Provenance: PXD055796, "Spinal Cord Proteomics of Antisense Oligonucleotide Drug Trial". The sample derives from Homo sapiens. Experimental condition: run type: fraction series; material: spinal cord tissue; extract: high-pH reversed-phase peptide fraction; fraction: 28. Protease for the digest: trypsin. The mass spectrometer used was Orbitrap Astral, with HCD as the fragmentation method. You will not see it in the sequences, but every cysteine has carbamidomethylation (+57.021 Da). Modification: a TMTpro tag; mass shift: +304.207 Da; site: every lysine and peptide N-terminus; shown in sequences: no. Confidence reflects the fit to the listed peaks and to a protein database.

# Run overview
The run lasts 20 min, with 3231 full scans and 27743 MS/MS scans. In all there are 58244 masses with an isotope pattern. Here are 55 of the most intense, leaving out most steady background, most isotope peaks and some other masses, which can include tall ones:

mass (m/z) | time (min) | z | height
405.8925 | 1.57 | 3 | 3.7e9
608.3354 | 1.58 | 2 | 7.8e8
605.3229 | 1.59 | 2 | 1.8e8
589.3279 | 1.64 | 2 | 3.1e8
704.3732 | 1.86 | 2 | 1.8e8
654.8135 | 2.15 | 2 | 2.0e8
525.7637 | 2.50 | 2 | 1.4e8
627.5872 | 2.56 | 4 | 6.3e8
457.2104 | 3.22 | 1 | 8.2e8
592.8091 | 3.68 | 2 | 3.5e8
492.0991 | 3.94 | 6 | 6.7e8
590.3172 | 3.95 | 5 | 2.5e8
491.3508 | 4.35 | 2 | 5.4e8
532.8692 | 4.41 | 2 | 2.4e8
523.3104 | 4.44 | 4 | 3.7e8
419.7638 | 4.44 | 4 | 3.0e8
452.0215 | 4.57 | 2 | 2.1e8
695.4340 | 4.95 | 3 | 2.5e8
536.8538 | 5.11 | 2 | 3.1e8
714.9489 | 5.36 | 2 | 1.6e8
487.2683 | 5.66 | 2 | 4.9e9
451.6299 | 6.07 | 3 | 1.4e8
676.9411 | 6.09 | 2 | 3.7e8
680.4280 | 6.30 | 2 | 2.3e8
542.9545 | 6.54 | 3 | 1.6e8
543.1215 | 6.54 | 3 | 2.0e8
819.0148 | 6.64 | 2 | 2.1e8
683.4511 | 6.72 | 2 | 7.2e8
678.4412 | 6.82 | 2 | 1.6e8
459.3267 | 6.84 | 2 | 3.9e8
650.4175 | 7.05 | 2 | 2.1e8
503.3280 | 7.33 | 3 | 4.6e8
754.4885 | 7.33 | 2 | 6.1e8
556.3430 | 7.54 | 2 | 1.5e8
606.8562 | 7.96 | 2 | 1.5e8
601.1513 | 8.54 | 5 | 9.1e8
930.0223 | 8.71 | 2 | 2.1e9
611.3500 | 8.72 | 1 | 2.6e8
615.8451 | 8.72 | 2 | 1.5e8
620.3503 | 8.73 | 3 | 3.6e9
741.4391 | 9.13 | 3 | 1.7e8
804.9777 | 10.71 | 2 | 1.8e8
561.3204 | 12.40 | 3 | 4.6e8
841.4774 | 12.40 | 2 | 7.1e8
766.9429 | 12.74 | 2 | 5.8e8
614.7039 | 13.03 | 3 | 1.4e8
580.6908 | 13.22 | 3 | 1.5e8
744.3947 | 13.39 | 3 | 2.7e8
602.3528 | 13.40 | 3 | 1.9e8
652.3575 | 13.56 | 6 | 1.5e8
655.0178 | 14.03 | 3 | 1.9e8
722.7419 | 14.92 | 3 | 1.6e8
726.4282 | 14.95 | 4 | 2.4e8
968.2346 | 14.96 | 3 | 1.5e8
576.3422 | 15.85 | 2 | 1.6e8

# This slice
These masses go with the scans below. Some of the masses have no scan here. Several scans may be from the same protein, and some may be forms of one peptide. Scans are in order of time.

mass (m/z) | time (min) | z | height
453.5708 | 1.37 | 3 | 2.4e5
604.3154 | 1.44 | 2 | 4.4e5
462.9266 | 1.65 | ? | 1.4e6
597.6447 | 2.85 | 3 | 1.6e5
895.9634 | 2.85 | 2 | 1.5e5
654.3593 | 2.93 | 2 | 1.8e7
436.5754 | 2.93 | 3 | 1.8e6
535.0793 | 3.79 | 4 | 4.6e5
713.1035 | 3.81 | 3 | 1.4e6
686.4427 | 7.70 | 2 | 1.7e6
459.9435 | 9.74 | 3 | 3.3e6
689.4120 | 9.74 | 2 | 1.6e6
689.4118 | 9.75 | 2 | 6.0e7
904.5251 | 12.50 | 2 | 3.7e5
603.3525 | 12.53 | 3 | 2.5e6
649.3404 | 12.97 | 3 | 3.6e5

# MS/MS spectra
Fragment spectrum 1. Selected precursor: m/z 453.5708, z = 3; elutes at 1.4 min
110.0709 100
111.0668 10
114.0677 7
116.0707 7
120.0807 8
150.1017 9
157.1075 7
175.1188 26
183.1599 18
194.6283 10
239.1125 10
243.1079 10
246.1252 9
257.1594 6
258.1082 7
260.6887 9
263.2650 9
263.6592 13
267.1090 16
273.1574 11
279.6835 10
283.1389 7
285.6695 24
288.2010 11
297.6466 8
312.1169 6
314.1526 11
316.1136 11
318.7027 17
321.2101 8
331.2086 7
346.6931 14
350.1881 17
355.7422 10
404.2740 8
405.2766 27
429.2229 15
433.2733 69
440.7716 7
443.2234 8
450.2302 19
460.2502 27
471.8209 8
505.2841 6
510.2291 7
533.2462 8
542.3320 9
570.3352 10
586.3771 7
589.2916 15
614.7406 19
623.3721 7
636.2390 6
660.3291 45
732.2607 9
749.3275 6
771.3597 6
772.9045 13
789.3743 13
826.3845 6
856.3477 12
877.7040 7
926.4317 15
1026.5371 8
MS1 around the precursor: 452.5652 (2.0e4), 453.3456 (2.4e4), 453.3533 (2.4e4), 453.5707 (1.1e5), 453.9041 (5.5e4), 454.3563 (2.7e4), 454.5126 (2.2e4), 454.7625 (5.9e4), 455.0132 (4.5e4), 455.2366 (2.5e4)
Peaks accounted for: 175.1188 (y_1), 331.2086 (y_3), 460.2502 (y_4), 589.2916 (y_5), 660.3291 (y_6), 789.3743 (y_7), 926.4317 (y_8), 433.2733 (b_1), 570.3352 (b_2), 285.6695 (b_2++), 350.1881 (b_3++), 450.2302 (b_5++), 157.1075 (y_1-H2O), 257.1594 (y_2-NH3), 443.2234 (y_4-NH3), 771.3597 (y_7-H2O), 405.2766 (a_1), 542.3320 (a_2), 239.1125 (int. HE-CO), 267.1090 (int. HE), 316.1136 (int. EEG), 110.0709 (immonium H)
Top hit: QHEAEEGVR - 99%
Protein: Plectin (PLEC, Q15149)

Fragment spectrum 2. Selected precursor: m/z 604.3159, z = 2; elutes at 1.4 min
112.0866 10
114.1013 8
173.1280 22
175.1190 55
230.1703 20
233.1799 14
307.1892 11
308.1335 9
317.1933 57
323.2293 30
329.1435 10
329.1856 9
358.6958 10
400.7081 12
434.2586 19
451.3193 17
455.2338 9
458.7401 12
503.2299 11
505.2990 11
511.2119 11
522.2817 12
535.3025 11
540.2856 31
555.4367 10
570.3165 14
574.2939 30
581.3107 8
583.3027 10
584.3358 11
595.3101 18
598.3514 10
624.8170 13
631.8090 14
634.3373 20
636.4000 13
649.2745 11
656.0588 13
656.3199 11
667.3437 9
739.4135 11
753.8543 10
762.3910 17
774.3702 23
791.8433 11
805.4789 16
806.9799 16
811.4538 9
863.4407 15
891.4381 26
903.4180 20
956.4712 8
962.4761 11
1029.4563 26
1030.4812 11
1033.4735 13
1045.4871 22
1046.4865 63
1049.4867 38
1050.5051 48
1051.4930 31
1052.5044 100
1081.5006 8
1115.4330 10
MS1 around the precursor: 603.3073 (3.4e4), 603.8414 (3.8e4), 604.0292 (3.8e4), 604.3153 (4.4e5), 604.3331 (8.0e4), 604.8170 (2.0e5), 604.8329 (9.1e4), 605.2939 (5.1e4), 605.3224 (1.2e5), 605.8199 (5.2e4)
Peaks accounted for: 175.1190 (y_1), 317.1933 (y_3), 574.2939 (y_5), 774.3702 (y_7), 434.2586 (b_1), 505.2990 (b_2), 634.3373 (b_3), 762.3910 (b_4), 891.4381 (b_5), 962.4761 (b_6), 863.4407 (a_5), 595.3101 (parent-H2O++), 329.1435 (int. AEQ), 112.0866 (immonium R-NH3)
Top hit: EAEQEAAR - 99%
Protein: Plectin (PLEC, Q15149)

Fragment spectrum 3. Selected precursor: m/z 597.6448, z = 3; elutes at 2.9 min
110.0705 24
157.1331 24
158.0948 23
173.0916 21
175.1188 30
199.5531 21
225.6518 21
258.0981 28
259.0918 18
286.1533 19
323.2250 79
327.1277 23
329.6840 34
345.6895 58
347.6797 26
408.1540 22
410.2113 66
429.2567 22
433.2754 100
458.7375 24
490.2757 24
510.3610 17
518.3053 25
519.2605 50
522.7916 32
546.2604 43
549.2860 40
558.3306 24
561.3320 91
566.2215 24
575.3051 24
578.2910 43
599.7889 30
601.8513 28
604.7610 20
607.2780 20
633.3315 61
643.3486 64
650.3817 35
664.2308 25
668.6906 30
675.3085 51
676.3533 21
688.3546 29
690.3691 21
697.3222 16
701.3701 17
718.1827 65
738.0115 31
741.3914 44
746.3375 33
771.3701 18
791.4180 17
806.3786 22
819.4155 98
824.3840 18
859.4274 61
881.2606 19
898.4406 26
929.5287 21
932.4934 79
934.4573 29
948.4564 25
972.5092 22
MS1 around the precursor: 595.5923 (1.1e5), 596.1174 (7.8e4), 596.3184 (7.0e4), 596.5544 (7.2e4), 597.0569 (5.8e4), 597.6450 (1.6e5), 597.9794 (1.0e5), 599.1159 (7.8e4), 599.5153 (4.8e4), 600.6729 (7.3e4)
Peaks accounted for: 175.1188 (y_1), 546.2604 (y_4), 675.3085 (y_5), 746.3375 (y_6), 859.4274 (y_7), 972.5092 (y_8), 433.2754 (b_1), 561.3320 (b_2), 690.3691 (b_3), 819.4155 (b_4), 932.4934 (b_5), 158.0948 (y_1-NH3), 286.1533 (y_2-NH3), 607.2780 (y_10-NH3++), 791.4180 (a_4)
Top hit: QQEELLAEENQR - 99%
Protein: Plectin (PLEC, Q15149)

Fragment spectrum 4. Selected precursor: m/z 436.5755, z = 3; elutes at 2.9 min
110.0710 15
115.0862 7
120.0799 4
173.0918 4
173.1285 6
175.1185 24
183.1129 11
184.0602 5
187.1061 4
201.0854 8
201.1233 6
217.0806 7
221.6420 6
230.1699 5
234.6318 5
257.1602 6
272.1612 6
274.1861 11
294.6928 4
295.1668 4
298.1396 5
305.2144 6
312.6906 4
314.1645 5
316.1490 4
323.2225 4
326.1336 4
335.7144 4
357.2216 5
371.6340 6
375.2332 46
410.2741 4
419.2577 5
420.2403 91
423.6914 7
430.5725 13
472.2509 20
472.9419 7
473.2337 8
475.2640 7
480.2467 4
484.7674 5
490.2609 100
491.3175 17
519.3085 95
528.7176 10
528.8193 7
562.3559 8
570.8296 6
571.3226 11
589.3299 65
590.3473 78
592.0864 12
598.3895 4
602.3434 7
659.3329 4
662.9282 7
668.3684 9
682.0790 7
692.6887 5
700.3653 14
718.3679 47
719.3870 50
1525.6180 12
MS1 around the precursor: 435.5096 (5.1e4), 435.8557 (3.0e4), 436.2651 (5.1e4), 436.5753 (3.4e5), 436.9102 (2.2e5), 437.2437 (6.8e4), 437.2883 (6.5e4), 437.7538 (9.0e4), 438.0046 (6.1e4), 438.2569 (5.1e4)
Peaks accounted for: 175.1185 (y_1), 274.1861 (y_2), 375.2332 (y_3), 490.2609 (y_4), 589.3299 (y_5), 295.1668 (y_5++), 718.3679 (y_6), 420.2403 (b_1), 519.3085 (b_2), 590.3473 (b_3), 719.3870 (b_4), 257.1602 (y_2-NH3), 357.2216 (y_3-H2O), 472.2509 (y_4-H2O), 473.2337 (y_4-NH3), 571.3226 (y_5-H2O), 700.3653 (y_6-H2O), 491.3175 (a_2), 562.3559 (a_3), 430.5725 (parent-H2O+++), 173.0918 (int. AE-CO), 173.1285 (int. TV-CO), 183.1129 (int. TV-H2O), 201.0854 (int. AE), 201.1233 (int. TV), 217.0806 (int. DT), 298.1396 (int. VDT-H2O), 316.1490 (int. VDT), 305.2144 (whole tag)
Top hit: DVAEVDTVR - 99%
Protein: Plectin (PLEC, Q15149)

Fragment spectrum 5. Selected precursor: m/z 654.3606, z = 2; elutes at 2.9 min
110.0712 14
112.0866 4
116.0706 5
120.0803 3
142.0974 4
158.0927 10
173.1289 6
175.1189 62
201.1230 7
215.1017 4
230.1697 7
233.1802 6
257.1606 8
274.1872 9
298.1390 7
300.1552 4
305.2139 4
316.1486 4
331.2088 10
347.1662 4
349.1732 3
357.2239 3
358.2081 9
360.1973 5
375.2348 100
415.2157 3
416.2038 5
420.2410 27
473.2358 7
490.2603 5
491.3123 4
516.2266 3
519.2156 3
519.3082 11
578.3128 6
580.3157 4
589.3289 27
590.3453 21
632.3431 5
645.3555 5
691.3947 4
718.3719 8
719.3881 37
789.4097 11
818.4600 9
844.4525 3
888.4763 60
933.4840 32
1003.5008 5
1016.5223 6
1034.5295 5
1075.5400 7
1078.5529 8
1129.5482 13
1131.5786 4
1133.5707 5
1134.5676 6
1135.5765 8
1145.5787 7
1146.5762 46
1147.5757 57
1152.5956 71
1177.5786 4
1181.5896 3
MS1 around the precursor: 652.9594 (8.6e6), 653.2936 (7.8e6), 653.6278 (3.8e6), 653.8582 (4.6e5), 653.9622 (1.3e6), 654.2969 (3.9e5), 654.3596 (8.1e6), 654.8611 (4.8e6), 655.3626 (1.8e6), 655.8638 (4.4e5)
Same neutral mass as scan 4, in a different charge state and at about the same time. The peaks in common include that scan's b_3, b_4, y_1, y_2, y_3, y_4, y_5 and y_6.
Peaks accounted for: 175.1189 (y_1), 274.1872 (y_2), 375.2348 (y_3), 490.2603 (y_4), 589.3289 (y_5), 718.3719 (y_6), 789.4097 (y_7), 888.4763 (y_8), 420.2410 (b_1), 519.3082 (b_2), 590.3453 (b_3), 719.3881 (b_4), 818.4600 (b_5), 933.4840 (b_6), 1034.5295 (b_7), 158.0927 (y_1-NH3), 257.1606 (y_2-NH3), 357.2239 (y_3-H2O), 358.2081 (y_3-NH3), 473.2358 (y_4-NH3), 1016.5223 (b_7-H2O), 491.3123 (a_2), 691.3947 (a_4), 645.3555 (parent-H2O++), 173.1289 (int. TV-CO), 201.1230 (int. TV), 215.1017 (int. VD), 298.1390 (int. VDT-H2O), 300.1552 (int. VAE), 316.1486 (int. VDT), 415.2157 (int. VDTV), 112.0866 (immonium R-NH3), 305.2139 (whole tag)
Top hit: DVAEVDTVR - 99%
Protein: Plectin (PLEC, Q15149)

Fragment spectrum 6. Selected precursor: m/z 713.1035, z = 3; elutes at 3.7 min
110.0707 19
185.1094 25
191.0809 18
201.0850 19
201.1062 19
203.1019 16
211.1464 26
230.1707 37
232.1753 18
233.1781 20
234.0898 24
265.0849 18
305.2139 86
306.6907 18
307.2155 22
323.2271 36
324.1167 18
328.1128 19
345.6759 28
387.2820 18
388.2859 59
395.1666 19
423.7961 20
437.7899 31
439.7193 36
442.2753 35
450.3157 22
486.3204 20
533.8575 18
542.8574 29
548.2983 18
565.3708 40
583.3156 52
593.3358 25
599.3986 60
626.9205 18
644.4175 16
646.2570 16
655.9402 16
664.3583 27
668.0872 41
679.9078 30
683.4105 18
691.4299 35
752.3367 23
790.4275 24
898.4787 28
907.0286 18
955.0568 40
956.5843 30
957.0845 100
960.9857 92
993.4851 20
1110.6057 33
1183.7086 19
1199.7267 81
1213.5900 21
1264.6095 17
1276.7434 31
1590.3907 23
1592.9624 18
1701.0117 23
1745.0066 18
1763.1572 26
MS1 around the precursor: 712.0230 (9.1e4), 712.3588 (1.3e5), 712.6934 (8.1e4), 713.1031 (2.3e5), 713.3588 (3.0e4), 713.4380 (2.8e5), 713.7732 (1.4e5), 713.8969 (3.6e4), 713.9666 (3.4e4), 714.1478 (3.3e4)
Peaks accounted for: 442.2753 (b_1), 437.7899 (b_2++), 486.3204 (b_3++), 542.8574 (b_4++), 599.3986 (b_5++), 655.9402 (b_6++), 1199.7267 (y_8-CH4SO), 533.8575 (b_4-H2O++), 110.0707 (immonium H), 305.2139 (whole tag)
Top hit: HKPLLIDM(+15.99)NK - 90%
Protein: Plectin (PLEC, Q15149)

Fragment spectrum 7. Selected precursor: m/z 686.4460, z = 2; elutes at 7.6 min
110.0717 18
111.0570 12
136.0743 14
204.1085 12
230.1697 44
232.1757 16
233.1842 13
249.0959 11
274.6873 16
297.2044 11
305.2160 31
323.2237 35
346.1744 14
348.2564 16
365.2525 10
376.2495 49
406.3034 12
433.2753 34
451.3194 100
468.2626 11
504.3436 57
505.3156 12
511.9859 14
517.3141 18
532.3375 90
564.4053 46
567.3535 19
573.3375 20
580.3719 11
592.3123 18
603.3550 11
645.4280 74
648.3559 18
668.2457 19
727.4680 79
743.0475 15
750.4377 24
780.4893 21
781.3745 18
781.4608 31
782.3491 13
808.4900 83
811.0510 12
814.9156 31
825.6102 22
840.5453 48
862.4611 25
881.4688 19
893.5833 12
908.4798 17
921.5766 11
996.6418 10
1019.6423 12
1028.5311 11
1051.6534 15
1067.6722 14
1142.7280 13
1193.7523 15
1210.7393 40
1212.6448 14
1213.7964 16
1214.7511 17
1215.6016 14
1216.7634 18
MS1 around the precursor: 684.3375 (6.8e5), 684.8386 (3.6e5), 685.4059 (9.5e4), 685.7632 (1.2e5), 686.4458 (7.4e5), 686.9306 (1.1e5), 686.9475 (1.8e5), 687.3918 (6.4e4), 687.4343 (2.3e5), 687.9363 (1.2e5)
Peaks accounted for: 451.3194 (y_1), 564.4053 (y_2), 727.4680 (y_3), 840.5453 (y_4), 996.6418 (y_6), 376.2495 (b_1), 433.2753 (b_2), 532.3375 (b_3), 645.4280 (b_4), 808.4900 (b_5), 921.5766 (b_6), 348.2564 (a_1), 504.3436 (a_3), 780.4893 (a_5), 893.5833 (a_6), 136.0743 (immonium Y), 305.2160 (whole tag)
Top hit: AGVIYLK - 99%
Protein: Importin-7 (IPO7, O95373)

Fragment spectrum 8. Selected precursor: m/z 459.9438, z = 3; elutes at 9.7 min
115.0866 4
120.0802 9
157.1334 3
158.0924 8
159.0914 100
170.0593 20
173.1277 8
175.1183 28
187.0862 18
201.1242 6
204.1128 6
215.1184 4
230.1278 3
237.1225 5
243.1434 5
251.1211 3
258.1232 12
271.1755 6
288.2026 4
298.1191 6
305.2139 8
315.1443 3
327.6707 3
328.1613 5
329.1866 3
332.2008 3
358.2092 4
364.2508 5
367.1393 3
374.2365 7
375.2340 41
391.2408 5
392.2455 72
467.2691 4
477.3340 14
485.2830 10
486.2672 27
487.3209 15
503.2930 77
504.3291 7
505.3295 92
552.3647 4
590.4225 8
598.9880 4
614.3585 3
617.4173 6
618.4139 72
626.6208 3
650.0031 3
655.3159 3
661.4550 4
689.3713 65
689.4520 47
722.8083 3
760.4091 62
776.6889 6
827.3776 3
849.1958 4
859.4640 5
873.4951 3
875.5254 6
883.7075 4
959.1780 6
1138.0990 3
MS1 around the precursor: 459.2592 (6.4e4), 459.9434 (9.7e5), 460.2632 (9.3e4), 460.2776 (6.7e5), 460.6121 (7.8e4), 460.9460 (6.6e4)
Peaks accounted for: 175.1183 (y_1), 288.2026 (y_2), 375.2340 (y_3), 503.2930 (y_4), 689.3713 (y_5), 760.4091 (y_6), 873.4951 (y_7), 392.2455 (b_1), 505.3295 (b_2), 618.4139 (b_3), 689.4520 (b_4), 875.5254 (b_5), 158.0924 (y_1-NH3), 271.1755 (y_2-NH3), 358.2092 (y_3-NH3), 485.2830 (y_4-H2O), 486.2672 (y_4-NH3), 243.1434 (y_4-H2O++), 487.3209 (b_2-H2O), 364.2508 (a_1), 477.3340 (a_2), 590.4225 (a_3), 661.4550 (a_4), 173.1277 (int. SL-CO), 201.1242 (int. SL), 230.1278 (int. AW-CO), 258.1232 (int. AW), 315.1443 (int. WQ), 159.0914 (immonium W), 305.2139 (whole tag)
Top hit: SLLAWQSLR - 99%
Protein: Plectin (PLEC, Q15149)

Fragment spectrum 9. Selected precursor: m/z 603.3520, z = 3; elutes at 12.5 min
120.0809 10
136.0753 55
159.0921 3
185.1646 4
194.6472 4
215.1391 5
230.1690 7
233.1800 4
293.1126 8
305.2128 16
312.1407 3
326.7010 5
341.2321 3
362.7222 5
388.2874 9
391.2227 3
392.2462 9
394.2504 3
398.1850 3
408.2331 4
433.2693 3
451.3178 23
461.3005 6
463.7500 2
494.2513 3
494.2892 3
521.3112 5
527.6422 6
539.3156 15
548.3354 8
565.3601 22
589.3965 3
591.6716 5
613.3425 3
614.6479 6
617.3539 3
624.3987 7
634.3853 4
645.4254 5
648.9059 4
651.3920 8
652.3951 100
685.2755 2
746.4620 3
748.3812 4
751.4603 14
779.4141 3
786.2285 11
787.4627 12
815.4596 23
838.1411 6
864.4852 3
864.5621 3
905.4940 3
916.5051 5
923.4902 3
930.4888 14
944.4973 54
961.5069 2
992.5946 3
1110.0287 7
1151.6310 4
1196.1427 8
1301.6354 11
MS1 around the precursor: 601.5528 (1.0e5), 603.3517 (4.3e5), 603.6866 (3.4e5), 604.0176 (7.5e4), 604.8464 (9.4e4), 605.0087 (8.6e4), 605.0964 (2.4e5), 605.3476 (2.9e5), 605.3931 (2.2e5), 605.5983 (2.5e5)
Peaks accounted for: 451.3178 (y_1), 565.3601 (y_2), 326.7010 (y_3++), 751.4603 (y_4), 392.2462 (b_1), 539.3156 (b_2), 652.3951 (b_3), 815.4596 (b_4), 944.4973 (b_5), 548.3354 (y_2-NH3), 521.3112 (b_2-H2O), 634.3853 (b_3-H2O), 624.3987 (a_3), 787.4627 (a_4), 916.5051 (a_5), 293.1126 (int. YE), 120.0809 (immonium F), 136.0753 (immonium Y), 305.2128 (whole tag)
Top hit: SFLYEIVSNK - 99%
Protein: Deoxynucleoside triphosphate triphosphohydrolase SAMHD1 (SAMHD1, Q9Y3Z3)

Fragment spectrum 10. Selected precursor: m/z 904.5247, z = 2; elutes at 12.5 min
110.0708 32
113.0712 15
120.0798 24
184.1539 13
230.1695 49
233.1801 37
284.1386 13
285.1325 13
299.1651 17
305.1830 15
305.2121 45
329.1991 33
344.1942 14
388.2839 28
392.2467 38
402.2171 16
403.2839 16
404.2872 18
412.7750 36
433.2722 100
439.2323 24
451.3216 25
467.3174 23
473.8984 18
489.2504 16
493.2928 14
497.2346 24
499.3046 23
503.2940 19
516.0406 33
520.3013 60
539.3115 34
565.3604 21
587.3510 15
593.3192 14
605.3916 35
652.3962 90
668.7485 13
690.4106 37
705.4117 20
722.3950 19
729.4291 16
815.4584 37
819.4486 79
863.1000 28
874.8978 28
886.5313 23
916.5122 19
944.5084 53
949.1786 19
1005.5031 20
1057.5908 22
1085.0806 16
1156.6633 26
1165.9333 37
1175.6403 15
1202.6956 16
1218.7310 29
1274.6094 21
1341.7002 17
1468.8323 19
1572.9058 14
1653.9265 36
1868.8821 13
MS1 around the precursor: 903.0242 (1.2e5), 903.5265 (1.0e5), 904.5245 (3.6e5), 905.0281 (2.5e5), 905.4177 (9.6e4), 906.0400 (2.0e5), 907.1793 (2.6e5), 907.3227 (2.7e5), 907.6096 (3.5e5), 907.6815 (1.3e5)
The same neutral mass as scan 9, in a different charge state and at about the same time. Shared peaks include that scan's b_1, b_2, b_3, b_4, b_5, y_1 and y_2.
Peaks accounted for: 451.3216 (y_1), 565.3604 (y_2), 392.2467 (b_1), 539.3115 (b_2), 652.3962 (b_3), 815.4584 (b_4), 944.5084 (b_5), 1057.5908 (b_6), 1156.6633 (b_7), 916.5122 (a_5), 120.0798 (immonium F), 305.2121 (whole tag)
Top hit: SFLYEIVSNK - 99%
Protein: Deoxynucleoside triphosphate triphosphohydrolase SAMHD1 (SAMHD1, Q9Y3Z3)

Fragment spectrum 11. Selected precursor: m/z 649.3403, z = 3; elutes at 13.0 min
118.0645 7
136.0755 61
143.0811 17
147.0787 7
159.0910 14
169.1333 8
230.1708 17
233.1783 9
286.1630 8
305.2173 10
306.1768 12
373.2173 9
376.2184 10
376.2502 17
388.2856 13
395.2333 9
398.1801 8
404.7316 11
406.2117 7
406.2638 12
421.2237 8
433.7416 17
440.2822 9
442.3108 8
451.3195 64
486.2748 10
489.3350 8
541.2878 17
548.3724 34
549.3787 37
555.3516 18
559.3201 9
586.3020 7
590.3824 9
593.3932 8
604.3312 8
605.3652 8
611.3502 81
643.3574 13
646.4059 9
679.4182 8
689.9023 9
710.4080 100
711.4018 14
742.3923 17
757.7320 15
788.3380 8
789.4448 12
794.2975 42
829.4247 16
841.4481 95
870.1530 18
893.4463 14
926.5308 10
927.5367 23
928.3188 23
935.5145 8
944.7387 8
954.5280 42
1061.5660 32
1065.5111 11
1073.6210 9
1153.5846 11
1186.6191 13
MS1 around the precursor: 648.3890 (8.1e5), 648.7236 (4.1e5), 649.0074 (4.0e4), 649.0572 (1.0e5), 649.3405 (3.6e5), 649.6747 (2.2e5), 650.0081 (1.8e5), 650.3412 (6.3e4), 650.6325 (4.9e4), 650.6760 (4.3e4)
Peaks accounted for: 451.3195 (y_1), 611.3502 (y_2), 306.1768 (y_2++), 742.3923 (y_3), 829.4247 (y_4), 710.4080 (b_3), 841.4481 (b_4), 954.5280 (b_5), 406.2117 (y_4-H2O++), 1186.6191 (b_7-H2O), 440.2822 (a_1), 926.5308 (a_5), 136.0755 (immonium Y), 305.2173 (whole tag)
Top hit: YLEMIYSMCK - 99%
Protein: Importin-7 (IPO7, O95373)

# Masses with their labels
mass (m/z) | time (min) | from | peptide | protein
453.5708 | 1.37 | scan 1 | QHEAEEGVR | PLEC
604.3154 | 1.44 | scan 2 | EAEQEAAR | PLEC
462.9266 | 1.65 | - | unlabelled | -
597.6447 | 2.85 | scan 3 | QQEELLAEENQR | PLEC
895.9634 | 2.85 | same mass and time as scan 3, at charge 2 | QQEELLAEENQR | PLEC
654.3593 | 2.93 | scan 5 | DVAEVDTVR | PLEC
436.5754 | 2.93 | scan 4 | DVAEVDTVR | PLEC
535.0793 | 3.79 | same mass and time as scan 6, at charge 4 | HKPLLIDM(+15.99)NK | PLEC
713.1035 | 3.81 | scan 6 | HKPLLIDM(+15.99)NK | PLEC
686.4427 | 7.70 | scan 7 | AGVIYLK | IPO7
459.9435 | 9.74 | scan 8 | SLLAWQSLR | PLEC
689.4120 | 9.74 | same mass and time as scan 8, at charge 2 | SLLAWQSLR | PLEC
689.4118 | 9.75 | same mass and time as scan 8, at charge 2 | SLLAWQSLR | PLEC
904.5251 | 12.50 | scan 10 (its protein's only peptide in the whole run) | SFLYEIVSNK | SAMHD1 (rests on one peptide)
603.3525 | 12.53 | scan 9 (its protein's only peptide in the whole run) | SFLYEIVSNK | SAMHD1 (rests on one peptide)
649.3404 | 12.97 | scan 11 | YLEMIYSMCK | IPO7

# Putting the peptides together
- Scans 1, 2, 3, 4, 5, 6 and 8: 6 peptides of Plectin (PLEC, Q15149). These scans cover residues 337-346, 1029-1037, 2278-2285, 2696-2704, 2719-2730 and 3146-3154 of its 4684 residues.
- Scans 7 and 11: 2 peptides of Importin-7 (IPO7, O95373). These scans cover residues 55-61 and 714-723 of its 1038 residues.